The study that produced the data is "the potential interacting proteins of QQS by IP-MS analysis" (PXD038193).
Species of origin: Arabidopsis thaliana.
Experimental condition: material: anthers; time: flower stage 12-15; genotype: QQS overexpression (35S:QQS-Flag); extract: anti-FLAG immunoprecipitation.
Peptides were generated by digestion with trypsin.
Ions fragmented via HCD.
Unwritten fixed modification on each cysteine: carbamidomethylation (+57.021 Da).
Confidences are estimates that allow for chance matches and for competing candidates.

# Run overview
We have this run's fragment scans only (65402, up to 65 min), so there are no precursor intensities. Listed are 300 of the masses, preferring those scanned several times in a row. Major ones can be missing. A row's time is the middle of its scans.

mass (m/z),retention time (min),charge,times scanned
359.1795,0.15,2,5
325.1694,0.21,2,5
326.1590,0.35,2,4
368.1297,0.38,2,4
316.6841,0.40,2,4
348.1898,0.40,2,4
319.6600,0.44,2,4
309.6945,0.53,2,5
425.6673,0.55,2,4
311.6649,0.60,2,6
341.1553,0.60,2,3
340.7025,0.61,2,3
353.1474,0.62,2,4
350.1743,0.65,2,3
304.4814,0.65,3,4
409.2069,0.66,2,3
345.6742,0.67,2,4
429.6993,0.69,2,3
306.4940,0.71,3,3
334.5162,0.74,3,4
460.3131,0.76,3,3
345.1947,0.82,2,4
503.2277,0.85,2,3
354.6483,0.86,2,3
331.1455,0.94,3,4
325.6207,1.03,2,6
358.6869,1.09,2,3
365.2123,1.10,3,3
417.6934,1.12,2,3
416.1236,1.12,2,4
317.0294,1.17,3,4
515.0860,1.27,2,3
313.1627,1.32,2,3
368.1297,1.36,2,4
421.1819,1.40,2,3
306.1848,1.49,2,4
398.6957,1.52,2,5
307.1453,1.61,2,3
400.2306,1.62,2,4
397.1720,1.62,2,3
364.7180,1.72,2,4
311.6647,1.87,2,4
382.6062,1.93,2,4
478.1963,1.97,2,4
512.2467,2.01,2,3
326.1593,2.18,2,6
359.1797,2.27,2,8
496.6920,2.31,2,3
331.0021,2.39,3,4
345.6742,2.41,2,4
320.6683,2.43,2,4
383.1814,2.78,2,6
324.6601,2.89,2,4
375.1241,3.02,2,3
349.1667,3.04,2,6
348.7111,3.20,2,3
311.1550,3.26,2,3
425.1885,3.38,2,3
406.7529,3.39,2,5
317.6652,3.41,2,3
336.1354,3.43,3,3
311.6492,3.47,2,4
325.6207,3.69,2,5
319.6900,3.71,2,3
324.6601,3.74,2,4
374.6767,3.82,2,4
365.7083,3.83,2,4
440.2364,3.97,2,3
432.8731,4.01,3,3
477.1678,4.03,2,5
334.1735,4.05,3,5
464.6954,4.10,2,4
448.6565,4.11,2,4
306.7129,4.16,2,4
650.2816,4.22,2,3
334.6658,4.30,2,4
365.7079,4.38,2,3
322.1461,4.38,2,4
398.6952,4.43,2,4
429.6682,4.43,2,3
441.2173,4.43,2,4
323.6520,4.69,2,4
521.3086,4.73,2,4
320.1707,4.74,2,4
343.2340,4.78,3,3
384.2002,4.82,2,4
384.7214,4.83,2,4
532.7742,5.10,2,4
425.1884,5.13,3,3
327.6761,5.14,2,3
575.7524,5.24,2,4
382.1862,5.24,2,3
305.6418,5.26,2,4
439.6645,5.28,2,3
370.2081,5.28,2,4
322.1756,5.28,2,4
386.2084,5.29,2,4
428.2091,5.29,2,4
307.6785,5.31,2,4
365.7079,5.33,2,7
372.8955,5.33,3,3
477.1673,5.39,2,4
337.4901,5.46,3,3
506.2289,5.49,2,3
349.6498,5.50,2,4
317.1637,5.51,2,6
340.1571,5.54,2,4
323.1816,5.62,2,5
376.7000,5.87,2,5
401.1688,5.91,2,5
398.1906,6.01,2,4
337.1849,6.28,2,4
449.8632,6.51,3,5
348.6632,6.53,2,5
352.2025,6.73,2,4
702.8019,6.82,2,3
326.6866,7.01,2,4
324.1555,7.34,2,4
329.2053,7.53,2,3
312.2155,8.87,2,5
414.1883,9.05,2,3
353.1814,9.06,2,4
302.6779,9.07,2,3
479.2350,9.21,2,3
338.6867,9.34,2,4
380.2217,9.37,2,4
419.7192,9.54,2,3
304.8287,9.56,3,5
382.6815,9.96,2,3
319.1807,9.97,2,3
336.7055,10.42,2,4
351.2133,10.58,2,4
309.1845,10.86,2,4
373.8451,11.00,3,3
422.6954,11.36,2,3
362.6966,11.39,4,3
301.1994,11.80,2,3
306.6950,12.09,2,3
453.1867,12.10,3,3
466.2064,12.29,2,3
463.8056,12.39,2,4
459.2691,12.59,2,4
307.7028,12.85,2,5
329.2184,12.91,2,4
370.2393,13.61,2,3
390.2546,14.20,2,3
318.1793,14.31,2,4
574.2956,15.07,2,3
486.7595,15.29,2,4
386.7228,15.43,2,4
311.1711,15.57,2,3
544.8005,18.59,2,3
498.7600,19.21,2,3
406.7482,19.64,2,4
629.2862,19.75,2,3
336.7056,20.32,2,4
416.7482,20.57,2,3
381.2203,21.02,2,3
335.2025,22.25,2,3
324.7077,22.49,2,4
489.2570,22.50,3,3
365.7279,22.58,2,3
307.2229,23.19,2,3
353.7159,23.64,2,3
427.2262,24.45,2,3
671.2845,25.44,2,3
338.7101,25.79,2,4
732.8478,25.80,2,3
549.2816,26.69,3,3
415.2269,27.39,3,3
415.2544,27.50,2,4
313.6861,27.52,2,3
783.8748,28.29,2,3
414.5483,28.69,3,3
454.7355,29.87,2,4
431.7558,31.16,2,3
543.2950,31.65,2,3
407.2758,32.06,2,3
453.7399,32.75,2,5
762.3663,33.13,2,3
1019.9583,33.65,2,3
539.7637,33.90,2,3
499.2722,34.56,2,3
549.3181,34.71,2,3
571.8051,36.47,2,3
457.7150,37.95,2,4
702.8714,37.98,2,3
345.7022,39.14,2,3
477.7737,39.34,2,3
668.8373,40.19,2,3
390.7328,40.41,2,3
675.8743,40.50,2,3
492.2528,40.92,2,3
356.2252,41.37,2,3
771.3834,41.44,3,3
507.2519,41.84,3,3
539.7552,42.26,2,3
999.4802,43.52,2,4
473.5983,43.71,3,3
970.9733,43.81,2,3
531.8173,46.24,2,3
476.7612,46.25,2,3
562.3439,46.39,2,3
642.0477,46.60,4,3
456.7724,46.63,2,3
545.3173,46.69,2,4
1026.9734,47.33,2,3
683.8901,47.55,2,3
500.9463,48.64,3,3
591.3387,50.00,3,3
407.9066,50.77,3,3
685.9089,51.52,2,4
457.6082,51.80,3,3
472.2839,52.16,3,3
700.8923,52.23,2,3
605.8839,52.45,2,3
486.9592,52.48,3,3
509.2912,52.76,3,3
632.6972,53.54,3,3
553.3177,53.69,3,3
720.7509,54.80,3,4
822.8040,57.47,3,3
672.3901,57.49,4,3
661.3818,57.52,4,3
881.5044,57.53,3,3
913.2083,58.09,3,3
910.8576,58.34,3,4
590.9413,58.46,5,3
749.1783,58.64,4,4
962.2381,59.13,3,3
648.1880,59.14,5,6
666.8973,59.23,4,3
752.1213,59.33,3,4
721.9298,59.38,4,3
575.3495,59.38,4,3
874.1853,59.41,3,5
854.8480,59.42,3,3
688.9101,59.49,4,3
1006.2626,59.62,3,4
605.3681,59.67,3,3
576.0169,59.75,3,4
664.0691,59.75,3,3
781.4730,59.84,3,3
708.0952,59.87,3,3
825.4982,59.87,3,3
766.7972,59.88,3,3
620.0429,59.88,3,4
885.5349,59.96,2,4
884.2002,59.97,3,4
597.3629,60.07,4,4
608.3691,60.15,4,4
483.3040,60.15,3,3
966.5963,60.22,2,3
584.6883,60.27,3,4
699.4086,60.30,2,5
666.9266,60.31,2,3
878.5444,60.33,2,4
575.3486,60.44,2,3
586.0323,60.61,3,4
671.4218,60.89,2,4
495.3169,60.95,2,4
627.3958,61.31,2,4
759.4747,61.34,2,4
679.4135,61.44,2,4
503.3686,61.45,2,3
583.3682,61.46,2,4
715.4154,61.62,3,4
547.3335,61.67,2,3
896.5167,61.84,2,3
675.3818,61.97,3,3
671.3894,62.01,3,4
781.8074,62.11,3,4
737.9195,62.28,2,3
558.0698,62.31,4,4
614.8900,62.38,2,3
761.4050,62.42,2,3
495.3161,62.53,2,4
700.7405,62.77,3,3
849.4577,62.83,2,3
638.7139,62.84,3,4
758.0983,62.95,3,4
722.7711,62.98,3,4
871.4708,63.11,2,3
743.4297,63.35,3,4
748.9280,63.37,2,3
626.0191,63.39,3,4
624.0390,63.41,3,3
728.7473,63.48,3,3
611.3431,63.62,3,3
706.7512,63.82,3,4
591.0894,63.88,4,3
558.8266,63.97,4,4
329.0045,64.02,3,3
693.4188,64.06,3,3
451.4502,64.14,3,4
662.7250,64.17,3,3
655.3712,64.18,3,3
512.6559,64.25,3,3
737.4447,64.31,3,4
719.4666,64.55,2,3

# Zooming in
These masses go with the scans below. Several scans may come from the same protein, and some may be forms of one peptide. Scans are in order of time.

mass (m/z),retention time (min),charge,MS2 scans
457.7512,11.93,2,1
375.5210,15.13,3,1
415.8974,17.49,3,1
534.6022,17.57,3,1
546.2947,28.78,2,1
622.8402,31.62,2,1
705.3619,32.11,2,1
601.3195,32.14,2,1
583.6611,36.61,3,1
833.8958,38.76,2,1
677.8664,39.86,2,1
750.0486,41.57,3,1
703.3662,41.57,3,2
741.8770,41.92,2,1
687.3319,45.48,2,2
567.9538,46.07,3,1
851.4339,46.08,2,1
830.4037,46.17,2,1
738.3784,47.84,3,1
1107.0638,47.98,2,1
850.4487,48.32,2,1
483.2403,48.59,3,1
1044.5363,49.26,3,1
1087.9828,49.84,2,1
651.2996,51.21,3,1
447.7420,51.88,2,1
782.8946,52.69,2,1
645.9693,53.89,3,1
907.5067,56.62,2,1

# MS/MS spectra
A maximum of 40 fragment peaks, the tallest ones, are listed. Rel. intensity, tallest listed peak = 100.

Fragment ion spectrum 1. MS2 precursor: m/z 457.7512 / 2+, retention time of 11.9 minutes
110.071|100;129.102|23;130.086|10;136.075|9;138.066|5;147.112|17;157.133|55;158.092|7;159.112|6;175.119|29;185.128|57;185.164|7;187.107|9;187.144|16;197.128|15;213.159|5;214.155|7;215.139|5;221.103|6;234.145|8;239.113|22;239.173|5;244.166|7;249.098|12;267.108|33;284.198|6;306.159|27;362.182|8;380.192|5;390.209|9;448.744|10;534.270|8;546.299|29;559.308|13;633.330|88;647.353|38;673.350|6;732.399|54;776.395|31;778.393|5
Peaks accounted for: y1-18 129.102, y1-17 130.086, y1 147.112, a2 214.155, y2 234.145, p-18(2+) 448.744, y5 559.308, y6 673.350
Proposed sequence: QLNPDISK, strong, 90%
Probable co-eluting peptide: HELVEMR [z=2] - y1 175.119, b2 267.108, y2 306.159, b3 380.192, y4 534.270, y5 647.353, y6 776.395

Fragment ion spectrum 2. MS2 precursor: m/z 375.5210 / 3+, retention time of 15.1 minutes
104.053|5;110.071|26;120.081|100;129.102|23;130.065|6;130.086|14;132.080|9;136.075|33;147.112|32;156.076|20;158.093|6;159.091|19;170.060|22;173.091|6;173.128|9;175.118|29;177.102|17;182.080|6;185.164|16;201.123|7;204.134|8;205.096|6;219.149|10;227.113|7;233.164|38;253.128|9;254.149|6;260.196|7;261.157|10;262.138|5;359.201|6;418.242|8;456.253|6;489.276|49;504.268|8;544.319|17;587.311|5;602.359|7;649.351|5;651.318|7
Peaks accounted for: immonium M 104.053, y1-18 129.102, y1-17 130.086, y1 147.112, y2 262.138, y3 418.242
Proposed sequence: TTMEMLRDK, very weak, 15% / VGTLFHQDAH, very weak, 15%

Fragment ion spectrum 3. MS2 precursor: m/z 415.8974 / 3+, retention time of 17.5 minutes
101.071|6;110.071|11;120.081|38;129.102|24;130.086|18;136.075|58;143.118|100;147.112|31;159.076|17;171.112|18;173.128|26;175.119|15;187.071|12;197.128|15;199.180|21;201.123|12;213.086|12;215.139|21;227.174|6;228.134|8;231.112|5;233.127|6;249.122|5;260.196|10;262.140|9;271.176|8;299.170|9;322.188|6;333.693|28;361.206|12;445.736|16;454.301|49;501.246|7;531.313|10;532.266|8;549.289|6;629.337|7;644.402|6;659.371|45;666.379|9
Peaks accounted for: immonium Q 101.071, immonium H 110.071, y1-18 129.102, y1-17 130.086, y1 147.112, a2 199.180, b2 227.174, y7(2+) 445.736, y8-18(2+) 501.246, y4-17 532.266, y4 549.289
Proposed sequence: LLEPMLHQHK, strong, 90%

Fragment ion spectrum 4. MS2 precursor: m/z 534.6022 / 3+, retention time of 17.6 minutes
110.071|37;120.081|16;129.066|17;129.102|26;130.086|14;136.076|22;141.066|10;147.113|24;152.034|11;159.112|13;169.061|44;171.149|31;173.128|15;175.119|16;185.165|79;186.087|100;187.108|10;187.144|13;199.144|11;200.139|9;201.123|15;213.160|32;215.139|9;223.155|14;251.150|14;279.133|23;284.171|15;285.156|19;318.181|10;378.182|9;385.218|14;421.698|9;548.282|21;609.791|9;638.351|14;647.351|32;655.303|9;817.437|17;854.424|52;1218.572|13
Peaks accounted for: immonium H 110.071, y1-18 129.102, y1-17 130.086, immonium Y 136.076, y1 147.113, b2-17 169.061, int(VV-28) 171.149, int(IV-28) 185.165, b2 186.087, int(VV) 199.144, int(IV) 213.160, y2 284.171, b3 285.156, y3 385.218, y4 548.282, y11(2+) 609.791, y5 647.351, y11 1218.572
Proposed sequence: GQVVDGDNGIVYTHK, very strong, 99%

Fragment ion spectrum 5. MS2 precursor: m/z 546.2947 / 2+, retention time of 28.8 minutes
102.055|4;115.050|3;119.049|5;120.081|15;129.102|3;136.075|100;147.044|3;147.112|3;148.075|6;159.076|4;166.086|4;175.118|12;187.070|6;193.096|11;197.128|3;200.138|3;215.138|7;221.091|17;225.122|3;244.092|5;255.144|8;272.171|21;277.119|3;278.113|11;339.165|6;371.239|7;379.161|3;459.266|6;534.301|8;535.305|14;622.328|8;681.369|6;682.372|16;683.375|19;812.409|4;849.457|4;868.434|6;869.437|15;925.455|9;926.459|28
Peaks accounted for: a1 102.055, immonium Y 136.075, y1 175.118, a2 215.138, b2-18 225.122, b3-18 339.165, y4 459.266, y5 622.328, y7 849.457
Proposed sequence: ELNLYANVR, moderate, 80%

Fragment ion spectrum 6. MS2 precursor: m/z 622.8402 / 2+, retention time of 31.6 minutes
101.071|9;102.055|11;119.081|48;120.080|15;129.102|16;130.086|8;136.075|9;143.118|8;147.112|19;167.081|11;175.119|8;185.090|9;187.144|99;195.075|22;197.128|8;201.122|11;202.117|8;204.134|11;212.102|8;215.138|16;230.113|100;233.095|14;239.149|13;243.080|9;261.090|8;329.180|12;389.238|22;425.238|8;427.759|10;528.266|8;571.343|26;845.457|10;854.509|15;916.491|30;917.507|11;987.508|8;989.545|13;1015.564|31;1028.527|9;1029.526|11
Peaks accounted for: immonium Q 101.071, immonium E 102.055, y1-18 129.102, y1-17 130.086, y1 147.112, a2 202.117, b2-18 212.102, b2 230.113, b3 329.180, y3 389.238, y7 845.457, y8 916.491, y9 1015.564
Proposed sequence: TQVADDLILEK, very strong, 99%

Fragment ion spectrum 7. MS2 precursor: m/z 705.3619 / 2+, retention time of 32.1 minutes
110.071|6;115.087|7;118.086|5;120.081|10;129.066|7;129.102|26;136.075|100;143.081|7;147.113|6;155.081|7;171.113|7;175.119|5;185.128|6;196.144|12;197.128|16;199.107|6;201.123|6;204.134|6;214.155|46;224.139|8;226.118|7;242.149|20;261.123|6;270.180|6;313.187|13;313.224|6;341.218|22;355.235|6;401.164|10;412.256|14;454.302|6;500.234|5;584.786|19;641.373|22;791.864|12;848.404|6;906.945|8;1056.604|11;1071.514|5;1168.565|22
Peaks accounted for: int(GA) 129.066, y1-18 129.102, immonium Y 136.075, y1 147.113, int(PG) 155.081, int(IG) 171.113, int(SI) 201.123, y2 204.134, a2 214.155, b2-18 224.139, int(PGA) 226.118, b2 242.149, y12(2+) 584.786, y11 1071.514, y12 1168.565
Proposed sequence: QIPGATSYMGSIGK, moderate, 65%

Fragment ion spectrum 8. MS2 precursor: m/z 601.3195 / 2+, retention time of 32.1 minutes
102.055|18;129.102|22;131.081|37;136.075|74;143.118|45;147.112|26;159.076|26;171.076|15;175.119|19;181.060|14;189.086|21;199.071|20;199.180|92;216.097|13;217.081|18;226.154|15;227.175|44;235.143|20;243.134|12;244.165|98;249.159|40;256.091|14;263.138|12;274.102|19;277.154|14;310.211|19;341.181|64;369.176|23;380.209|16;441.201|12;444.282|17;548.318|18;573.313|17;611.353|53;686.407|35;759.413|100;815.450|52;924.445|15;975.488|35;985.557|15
Peaks accounted for: a1 102.055, y1-18 129.102, y1 147.112, a2 189.086, b2-18 199.071, b2 217.081, y2-18 226.154, y2 244.165, b3-18 256.091, b3 274.102, b4-18 369.176, y4 444.282, y6 686.407, y7 815.450, y9 985.557
Proposed sequence: ESGIELESLPK, very strong, 99%

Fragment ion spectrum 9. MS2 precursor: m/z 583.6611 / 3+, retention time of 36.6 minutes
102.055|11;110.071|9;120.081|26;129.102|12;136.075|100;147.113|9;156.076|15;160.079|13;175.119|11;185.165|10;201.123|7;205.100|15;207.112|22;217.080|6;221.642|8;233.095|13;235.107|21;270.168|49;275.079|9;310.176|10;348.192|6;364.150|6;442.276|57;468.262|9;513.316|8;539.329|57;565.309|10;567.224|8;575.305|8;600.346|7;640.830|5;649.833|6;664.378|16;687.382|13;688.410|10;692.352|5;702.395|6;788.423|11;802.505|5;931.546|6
Peaks accounted for: immonium H 110.071, y1 175.119, y4(2+) 221.642, y4 442.276, y5 513.316, b6 565.309, y6 600.346, b7 664.378, y7 687.382, y8 788.423
Proposed sequence: VAHGSLVPSLTSSAGPLR, strong, 90%

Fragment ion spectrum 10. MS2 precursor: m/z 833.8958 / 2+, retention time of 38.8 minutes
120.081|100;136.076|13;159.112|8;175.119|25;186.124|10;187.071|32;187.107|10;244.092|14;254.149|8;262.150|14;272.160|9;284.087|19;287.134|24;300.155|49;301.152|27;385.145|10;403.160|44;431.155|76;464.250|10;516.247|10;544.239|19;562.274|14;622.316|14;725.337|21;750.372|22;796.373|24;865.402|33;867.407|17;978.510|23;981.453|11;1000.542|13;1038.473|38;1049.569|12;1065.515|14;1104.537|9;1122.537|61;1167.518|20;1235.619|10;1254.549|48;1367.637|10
Peaks accounted for: immonium Y 136.076, y1 175.119, b2 187.071, y2 262.150, a3 272.160, b3 300.155, y4 562.274, y5 725.337, y6 796.373, y7 867.407, y8 981.453, y9 1038.473, y10 1167.518, y11 1254.549, y12 1367.637
Proposed sequence: EGLLSEGNAAYNWSR, very strong, 99%

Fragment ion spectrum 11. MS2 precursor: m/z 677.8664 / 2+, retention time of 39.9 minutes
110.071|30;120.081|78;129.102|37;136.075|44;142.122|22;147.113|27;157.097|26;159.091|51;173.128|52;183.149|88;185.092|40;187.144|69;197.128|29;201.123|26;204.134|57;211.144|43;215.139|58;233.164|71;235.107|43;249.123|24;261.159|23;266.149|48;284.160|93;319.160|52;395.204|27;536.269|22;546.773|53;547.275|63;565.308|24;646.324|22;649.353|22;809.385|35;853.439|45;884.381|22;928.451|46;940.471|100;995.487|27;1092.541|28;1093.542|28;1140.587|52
Peaks accounted for: immonium F 120.081, y1-18 129.102, y1 147.113, a2 187.144, b2-18 197.128, b2 215.139, b3-18 284.160, y5 536.269, y6 649.353, y8 853.439, y9 940.471, y11 1140.587
Proposed sequence: ITSISGFLNSSTK, very strong, 99%

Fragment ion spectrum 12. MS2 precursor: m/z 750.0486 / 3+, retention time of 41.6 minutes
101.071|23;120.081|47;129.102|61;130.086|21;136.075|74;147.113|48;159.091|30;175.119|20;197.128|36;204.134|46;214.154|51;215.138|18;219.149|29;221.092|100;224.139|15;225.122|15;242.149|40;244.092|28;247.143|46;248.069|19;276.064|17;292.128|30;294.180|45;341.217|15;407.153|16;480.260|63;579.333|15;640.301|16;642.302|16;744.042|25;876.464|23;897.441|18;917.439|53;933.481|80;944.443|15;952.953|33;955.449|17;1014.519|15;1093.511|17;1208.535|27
Peaks accounted for: a1 101.071, immonium F 120.081, y1-18 129.102, y1-17 130.086, y1 147.113, y2 204.134, a2 214.154, b2-18 224.139, b2-17 225.122, b2 242.149, b3 341.217, p-18(3+) 744.042, y16(2+) 897.441, y8 917.439, b9-18 944.443
Proposed sequence: QLVNSSFADLQKPQMELDGK, strong, 90%

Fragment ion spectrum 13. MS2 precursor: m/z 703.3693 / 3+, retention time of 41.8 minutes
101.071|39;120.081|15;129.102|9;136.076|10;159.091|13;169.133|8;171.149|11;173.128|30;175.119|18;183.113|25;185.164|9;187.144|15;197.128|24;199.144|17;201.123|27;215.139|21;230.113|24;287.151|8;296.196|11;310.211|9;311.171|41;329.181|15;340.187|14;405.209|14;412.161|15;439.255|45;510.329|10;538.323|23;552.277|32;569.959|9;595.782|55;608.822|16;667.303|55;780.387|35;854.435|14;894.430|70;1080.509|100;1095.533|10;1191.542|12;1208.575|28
Peaks accounted for: immonium Q 101.071, y1-18 129.102, a2 187.144, b2-18 197.128, b2 215.139, b3-18 296.196, y16(2+) 854.435
Proposed sequence: LTVSPESIQLVSEHAAANNK, weak, 60%

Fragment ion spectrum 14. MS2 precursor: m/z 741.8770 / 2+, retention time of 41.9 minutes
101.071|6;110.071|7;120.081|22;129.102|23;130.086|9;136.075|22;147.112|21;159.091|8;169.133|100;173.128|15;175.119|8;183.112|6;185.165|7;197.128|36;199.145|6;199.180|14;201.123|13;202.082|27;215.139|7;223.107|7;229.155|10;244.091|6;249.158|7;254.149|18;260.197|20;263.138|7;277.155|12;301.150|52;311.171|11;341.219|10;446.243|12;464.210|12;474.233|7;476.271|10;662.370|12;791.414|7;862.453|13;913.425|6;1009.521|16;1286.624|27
Peaks accounted for: immonium F 120.081, y1-18 129.102, y1-17 130.086, immonium Y 136.075, y1 147.112, a2 169.133, int(VT-28) 173.128, int(VT-18) 183.112, b2 197.128, int(VT) 201.123, b3 254.149, y2 260.197, b4 311.171, b5 474.233, y4 476.271, y6 662.370, y7 791.414, y8 862.453, y9 1009.521, y12 1286.624
Proposed sequence: PVGGYFAESVTDLK, very strong, 99%

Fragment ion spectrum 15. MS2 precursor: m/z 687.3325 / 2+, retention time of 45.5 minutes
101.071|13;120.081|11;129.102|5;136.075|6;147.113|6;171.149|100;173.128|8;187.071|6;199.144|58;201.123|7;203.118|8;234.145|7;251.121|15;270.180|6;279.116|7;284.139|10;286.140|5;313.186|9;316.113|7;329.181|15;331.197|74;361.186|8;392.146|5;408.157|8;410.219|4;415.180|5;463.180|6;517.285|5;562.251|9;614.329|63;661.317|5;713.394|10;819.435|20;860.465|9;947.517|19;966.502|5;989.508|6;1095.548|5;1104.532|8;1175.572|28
Peaks accounted for: immonium F 120.081, immonium Y 136.075, a2 251.121, b2 279.116, b3 408.157, y7(2+) 410.219, y7 819.435, y8 966.502, y9 1095.548
Proposed sequence: FMEFPYVSPTR, strong, 90%
Probable co-eluting peptide: VVADEFVPWPSK [z=2] - y1 147.113, b2 199.144, y2 234.145, b3 270.180, y3 331.197, y5 614.329, b6 661.317, y6 713.394, y7 860.465, y8 989.508, y9 1104.532, y10 1175.572

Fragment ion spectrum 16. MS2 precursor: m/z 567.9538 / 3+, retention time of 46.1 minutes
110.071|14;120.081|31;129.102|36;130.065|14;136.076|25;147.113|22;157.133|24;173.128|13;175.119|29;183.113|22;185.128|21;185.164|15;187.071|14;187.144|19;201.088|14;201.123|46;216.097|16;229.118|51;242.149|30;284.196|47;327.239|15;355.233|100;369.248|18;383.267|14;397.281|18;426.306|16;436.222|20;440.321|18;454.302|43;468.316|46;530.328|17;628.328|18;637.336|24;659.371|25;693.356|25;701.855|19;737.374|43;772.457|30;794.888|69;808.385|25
Peaks accounted for: y1 175.119, a2 201.123, b2 229.118, y4 530.328, y10-18(2+) 628.328, y10(2+) 637.336, y5 659.371, y11(2+) 701.855, y12(2+) 737.374, y6 772.457, y13(2+) 794.888
Proposed sequence: IDAEEEDKLEEILR, very strong, 99%

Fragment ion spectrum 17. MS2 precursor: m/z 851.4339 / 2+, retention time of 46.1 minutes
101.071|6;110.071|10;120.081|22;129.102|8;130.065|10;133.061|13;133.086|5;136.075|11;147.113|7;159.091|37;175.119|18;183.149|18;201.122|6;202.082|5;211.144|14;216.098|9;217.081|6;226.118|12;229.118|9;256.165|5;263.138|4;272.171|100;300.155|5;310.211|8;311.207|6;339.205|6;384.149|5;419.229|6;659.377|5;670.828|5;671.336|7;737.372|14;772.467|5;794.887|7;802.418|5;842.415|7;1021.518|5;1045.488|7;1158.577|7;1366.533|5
The same neutral mass as scan 16, at another charge and at about the same time. The peaks in common include that scan's b2, y1, y5, y12(2+) and y13(2+).
Peaks accounted for: y1 175.119, a2 201.122, b2 229.118, b3 300.155, y5 659.377, y12(2+) 737.372, y13(2+) 794.887
Proposed sequence: IDAEEEDKLEEILR, strong, 90%

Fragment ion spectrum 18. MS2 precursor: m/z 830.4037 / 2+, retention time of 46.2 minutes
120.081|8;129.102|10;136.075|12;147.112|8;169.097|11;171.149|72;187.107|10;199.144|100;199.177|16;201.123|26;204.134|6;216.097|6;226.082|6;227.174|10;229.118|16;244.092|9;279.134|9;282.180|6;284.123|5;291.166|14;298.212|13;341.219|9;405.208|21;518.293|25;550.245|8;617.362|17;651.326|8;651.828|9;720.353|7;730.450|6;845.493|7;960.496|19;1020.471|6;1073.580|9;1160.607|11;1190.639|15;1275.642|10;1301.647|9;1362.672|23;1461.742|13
Peaks accounted for: y1-18 129.102, y1 147.112, a2 201.123, b2 229.118, y5 550.245, y12(2+) 651.326, y12(2+) 13C 651.828, y7 720.353, y9 1020.471, y12 1301.647
Proposed sequence: DLEPALNWAVSNSDK as its M+1 isotope, strong, 90%

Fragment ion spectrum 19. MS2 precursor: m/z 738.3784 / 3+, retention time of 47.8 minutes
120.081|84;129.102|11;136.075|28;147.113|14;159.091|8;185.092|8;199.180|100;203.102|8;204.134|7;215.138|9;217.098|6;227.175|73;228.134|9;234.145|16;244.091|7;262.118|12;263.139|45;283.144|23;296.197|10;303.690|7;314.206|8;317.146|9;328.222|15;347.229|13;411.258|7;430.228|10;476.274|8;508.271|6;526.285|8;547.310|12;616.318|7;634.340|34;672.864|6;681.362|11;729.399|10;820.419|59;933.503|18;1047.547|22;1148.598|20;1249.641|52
Peaks accounted for: immonium F 120.081, y1-18 129.102, y1 147.113, y2 204.134, b2 262.118
Proposed sequence: FNEQAEQIHSAIINTIAEGK, weak, 60% / ILGGVLNSDHGDMALTAAEISK as its M+1 isotope, very weak, 5%

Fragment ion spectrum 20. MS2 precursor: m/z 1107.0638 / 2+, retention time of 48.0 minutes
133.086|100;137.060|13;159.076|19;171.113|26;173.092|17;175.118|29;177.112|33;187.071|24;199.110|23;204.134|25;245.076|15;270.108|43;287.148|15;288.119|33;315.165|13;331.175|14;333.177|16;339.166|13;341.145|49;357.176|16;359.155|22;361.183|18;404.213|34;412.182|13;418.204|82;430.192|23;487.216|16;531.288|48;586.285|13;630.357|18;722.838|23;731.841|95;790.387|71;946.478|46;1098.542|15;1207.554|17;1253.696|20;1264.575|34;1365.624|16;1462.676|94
Peaks accounted for: y2 204.134, y3-18 315.165, y3 333.177, y4 404.213, p-17(2+) 1098.542, y12 1253.696
Proposed sequence: FNEQAEQIHSAIINTIAEGK, weak, 60%
Probable co-eluting peptide: DATAAGVYVHYYEDEATPTGTCGVCVLGGER [z=3] - y1 175.118, b2 187.071, b3 288.119, b4 359.155, y3 361.183, y4 418.204, b5 430.192, b6 487.216, y5 531.288, b7 586.285, y6 630.357, y7 790.387, y9 946.478, y11 1207.554, y12 1264.575, y13 1365.624, y14 1462.676

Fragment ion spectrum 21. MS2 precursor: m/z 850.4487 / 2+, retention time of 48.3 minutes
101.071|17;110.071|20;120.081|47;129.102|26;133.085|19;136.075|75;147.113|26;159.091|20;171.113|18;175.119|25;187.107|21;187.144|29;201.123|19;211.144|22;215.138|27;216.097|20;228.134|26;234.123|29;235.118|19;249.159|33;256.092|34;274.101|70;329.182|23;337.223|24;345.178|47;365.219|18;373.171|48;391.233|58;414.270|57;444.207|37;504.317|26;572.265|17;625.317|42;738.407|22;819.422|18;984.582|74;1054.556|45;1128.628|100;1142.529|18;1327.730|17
Peaks accounted for: immonium Q 101.071, immonium F 120.081, y1-18 129.102, y1 147.113, b3-18 256.092, b3 274.101, a4 345.178, b4 373.171, y3 391.233, b5 444.207, y4 504.317, b6 572.265, int(PLVEAD) 625.317, y7 819.422, y10 1128.628, y12 1327.730
Proposed sequence: ASDVAQPLVEADIPFK, very strong, 99%

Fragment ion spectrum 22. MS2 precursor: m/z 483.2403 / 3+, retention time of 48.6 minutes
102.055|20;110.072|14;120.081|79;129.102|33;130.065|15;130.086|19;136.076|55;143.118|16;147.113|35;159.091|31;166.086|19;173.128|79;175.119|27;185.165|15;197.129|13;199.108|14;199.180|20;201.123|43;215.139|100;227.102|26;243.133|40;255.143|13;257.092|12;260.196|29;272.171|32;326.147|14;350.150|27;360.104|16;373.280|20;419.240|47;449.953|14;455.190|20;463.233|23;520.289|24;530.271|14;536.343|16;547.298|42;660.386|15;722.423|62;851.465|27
Peaks accounted for: immonium E 102.055, immonium F 120.081, a2 173.128, y1 175.119, b2 201.123, y2-17 255.143, y2 272.171, int(EDD) 360.104, y3 419.240, y4-17 530.271, y4 547.298, y5 660.386
Proposed sequence: SIEDDLDLQFPR, very strong, 99%

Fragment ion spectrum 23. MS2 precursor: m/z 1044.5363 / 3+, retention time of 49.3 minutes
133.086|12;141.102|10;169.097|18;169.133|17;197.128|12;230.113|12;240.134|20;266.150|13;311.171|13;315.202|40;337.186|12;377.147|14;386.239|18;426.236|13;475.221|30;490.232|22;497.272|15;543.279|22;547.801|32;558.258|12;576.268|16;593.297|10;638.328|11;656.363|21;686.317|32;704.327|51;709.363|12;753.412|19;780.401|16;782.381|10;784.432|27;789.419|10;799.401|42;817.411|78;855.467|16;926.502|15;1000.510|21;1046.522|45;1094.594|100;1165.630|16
Peaks accounted for: int(SAA) 230.113, int(AAP) 240.134, int(AAAP) 311.171, y3 315.202, y4 386.239, int(PVSAA) 426.236, int(PVSAAA) 497.272, b5 543.279, y14(2+) 547.801, b6 656.363, y10 784.432, y11 855.467, y12 926.502, b9 1000.510, y14 1094.594, y15 1165.630
Proposed sequence: NVTDLIMNVGAGGGGGGAPVSAAAPAAAGGAAAAAPAK, strong, 90%

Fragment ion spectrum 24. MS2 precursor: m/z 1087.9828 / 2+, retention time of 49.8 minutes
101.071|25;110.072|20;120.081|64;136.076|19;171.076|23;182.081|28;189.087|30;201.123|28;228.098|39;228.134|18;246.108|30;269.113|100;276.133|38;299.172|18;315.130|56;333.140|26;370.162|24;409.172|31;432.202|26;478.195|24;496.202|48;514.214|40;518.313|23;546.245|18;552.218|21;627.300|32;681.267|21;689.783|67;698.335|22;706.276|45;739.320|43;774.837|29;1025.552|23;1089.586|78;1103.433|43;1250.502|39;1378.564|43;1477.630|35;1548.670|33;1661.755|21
Peaks accounted for: immonium Q 101.071, immonium H 110.072, immonium F 120.081, immonium Y 136.076, int(TS-18) 171.076, y1 182.081, int(TS) 189.087, int(LS) 201.123, int(SGT-18) 228.098, int(QV) 228.134, int(SGT) 246.108, y2 269.113, int(FQ) 276.133, int(QVA) 299.172, int(SGTS) 333.140, y3 370.162, y4-18 409.172, b3 432.202, y5-18 496.202, y5 514.214, b4 546.245, b9(2+) 552.218, y6 627.300, b11-17(2+) 681.267, b11(2+) 689.783, y7 698.335, b5 706.276, b12(2+) 739.320, b13(2+) 774.837, b9 1103.433, b10 1250.502, b11 1378.564, b12 1477.630, b13 1548.670, b14 1661.755
Proposed sequence: FFHNCPDNAFQVALSGTSY, very strong, 99%

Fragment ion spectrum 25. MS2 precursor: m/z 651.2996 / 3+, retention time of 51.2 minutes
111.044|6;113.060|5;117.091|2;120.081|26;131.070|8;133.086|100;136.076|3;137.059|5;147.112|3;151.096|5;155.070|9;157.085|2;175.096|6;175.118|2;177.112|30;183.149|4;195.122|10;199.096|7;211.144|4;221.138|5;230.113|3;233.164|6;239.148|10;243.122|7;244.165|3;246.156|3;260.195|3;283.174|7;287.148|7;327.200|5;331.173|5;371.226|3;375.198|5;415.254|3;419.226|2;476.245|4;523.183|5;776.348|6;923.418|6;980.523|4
Peaks accounted for: immonium F 120.081, immonium Y 136.076, y1 175.118, y4-17(2+) 230.113, a2 233.164, y2 246.156, y3 375.198, y4 476.245, y7 776.348, y8 923.418
Proposed sequence: FLPYM(+15.99)DFVFGNETEAR, strong, 90%

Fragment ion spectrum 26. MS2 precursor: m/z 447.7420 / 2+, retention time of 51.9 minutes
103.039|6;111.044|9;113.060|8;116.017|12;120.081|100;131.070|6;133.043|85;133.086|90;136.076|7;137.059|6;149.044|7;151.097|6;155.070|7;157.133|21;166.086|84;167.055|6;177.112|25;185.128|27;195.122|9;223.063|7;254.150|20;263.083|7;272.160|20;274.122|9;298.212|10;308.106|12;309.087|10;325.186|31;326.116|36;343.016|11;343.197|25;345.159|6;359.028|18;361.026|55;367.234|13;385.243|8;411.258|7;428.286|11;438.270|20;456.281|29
Peaks accounted for: immonium F 120.081, immonium C(cam) 133.043, a2 157.133, y1 166.086, b2 185.128, int(ALS-18) 254.150, int(ALS) 272.160, b3 298.212, y2-18 308.106, y2 326.116, int(ALSA) 343.197, int(ALC) 345.159, b4-18 367.234, b4 385.243, a5 428.286, b5-18 438.270, b5 456.281
Proposed sequence: LALSALCF, very strong, 99%

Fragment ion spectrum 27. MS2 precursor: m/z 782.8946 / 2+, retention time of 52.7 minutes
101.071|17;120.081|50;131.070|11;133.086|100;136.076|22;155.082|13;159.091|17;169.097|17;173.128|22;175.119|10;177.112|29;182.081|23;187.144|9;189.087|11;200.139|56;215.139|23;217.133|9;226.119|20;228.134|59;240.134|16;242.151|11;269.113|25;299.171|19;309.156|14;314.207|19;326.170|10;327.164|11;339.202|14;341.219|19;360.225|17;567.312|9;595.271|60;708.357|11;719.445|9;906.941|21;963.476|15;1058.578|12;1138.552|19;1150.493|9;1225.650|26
Peaks accounted for: immonium Q 101.071, immonium Y 136.076, immonium W 159.091, y1 182.081, y2 269.113, b3 299.171, y6 595.271, y7 708.357
Proposed sequence: VAQWMLQIPGATSY, moderate, 80%

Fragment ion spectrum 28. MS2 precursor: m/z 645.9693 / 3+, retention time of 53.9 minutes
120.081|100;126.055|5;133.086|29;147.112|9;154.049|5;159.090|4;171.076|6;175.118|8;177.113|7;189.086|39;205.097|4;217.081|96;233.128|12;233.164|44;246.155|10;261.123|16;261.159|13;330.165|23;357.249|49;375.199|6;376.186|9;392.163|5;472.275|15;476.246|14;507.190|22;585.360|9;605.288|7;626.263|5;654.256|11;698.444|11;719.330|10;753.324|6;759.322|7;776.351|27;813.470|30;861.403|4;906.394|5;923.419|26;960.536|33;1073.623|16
Relative to scan 25, this peptide measures about 15.99 Da lighter. Shared peaks include scan 25's y1, y2, y3, y4, y7 and y8.
Peaks accounted for: immonium F 120.081, y1 175.118, a2 233.164, y2 246.155, b2 261.159, y3 375.199, int(PYM) 392.163, y4 476.246, int(PYMD) 507.190, y5 605.288, int(PYMDF) 654.256, y6 719.330, int(PYMDFV) 753.324, y7-17 759.322, y7 776.351, y8-17 906.394, y8 923.419
Proposed sequence: FLPYMDFVFGNETEAR, very strong, 99%

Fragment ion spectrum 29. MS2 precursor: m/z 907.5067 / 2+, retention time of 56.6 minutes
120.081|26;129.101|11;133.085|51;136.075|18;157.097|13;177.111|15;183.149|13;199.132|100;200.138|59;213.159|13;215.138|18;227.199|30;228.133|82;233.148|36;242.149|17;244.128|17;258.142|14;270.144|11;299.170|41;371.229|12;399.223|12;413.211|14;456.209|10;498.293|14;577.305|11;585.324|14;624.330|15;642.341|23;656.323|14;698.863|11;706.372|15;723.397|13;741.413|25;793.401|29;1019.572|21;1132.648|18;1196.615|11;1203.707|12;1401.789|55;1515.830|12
Peaks accounted for: a2 200.138, b2 228.133, int(SGV) 244.128, int(LSG) 258.142, int(PTA) 270.144, b3 299.170, int(LLSG) 371.229, b4 413.211, y6 706.372, y7 793.401, y9 1019.572, y10 1132.648, y13 1401.789, y14 1515.830
Proposed sequence: NLANPTALLLSGVMMLR, very strong, 99%

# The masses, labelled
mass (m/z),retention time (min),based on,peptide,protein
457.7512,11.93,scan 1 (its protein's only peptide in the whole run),QLNPDISK,RMD5 (rests on one peptide)
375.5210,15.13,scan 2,TTMEMLRDK (only a guess),-
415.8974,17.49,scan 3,LLEPMLHQHK,RER4
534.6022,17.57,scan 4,GQVVDGDNGIVYTHK,P5CSB
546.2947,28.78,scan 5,ELNLYANVR (uncertain),"adenosine kinase (A0A7G2F5E9) (or a close relative), if the peptide is right"
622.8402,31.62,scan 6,TQVADDLILEK,P5CSB
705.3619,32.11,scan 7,QIPGATSYMGSIGK (uncertain),"adenosine kinase (A0A7G2F5E9), if the peptide is right"
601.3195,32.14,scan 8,ESGIELESLPK,RER4
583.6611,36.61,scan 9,VAHGSLVPSLTSSAGPLR,At1g30350
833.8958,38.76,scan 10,EGLLSEGNAAYNWSR,NAP1
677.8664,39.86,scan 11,ITSISGFLNSSTK,RCCR
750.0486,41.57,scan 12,QLVNSSFADLQKPQMELDGK,P5CSB
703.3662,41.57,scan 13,LTVSPESIQLVSEHAAANNK (uncertain),"adenosine kinase (A0A7G2F5E9), if the peptide is right"
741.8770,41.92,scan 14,PVGGYFAESVTDLK,NAP1
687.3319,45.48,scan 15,FMEFPYVSPTR,RCCR
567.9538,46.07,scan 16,IDAEEEDKLEEILR,RCCR
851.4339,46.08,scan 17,IDAEEEDKLEEILR,RCCR
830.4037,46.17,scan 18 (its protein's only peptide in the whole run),DLEPALNWAVSNSDK as its M+1 isotope,RMD5 (rests on one peptide)
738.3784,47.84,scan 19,FNEQAEQIHSAIINTIAEGK (uncertain),"adenosine kinase (A0A7G2F5E9), if the peptide is right"
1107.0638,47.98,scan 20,FNEQAEQIHSAIINTIAEGK (uncertain),"adenosine kinase (A0A7G2F5E9), if the peptide is right"
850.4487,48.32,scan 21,ASDVAQPLVEADIPFK,hypothetical protein (A0A7G2DQ29)
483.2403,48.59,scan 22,SIEDDLDLQFPR,RCCR
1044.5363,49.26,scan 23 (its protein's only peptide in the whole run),NVTDLIMNVGAGGGGGGAPVSAAAPAAAGGAAAAAPAK,RPP1B (rests on one peptide)
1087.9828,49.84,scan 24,FFHNCPDNAFQVALSGTSY,RER4
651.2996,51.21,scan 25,FLPYM(+15.99)DFVFGNETEAR,adenosine kinase (A0A7G2F5E9)
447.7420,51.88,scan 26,LALSALCF,RER4
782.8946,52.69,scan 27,VAQWMLQIPGATSY (uncertain),"adenosine kinase (A0A7G2F5E9), if the peptide is right"
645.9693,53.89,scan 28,FLPYMDFVFGNETEAR,adenosine kinase (A0A7G2F5E9)
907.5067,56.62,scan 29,NLANPTALLLSGVMMLR,adenosine kinase (A0A7G2F5E9) (or a close relative)

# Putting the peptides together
- Scans 1 and 18: 2 peptides of Protein RMD5 homolog (RMD5, Q9T075). These scans cover residues 96-103 and 165-179 of its 388 residues.
- Scans 3, 8, 24 and 26: 4 peptides of Protein RETICULATA-RELATED 4, chloroplastic (RER4, Q94CJ5). These scans cover residues 111-121, 240-258 and 342-359 of its 386 residues.
- Scans 4, 6 and 12: 3 peptides of Delta-1-pyrroline-5-carboxylate synthase B (P5CSB, P54888). These scans cover residues 74-93, 390-400 and 697-711 of its 726 residues.
- Scans 10 and 14: 2 peptides of Protein NAP1 (NAP1, Q5S2C4). These scans cover residues 646-660 and 968-981 of its 1425 residues.
- Scans 11, 15, 16, 17 and 22: 4 peptides of Red chlorophyll catabolite reductase, chloroplastic (RCCR, Q8LDU4). These scans cover residues 52-62, 135-147, 227-240 and 287-298 of its 319 residues.
- Scans 25, 28 and 29: 2 peptides of adenosine kinase (AT9943_LOCUS18202, A0A7G2F5E9). These scans cover residues 308-324 and 573-588 of its 700 residues. 1 of the peptides could also come from a close relative. Scans 5, 7, 13, 19, 20 and 27 may belong here too.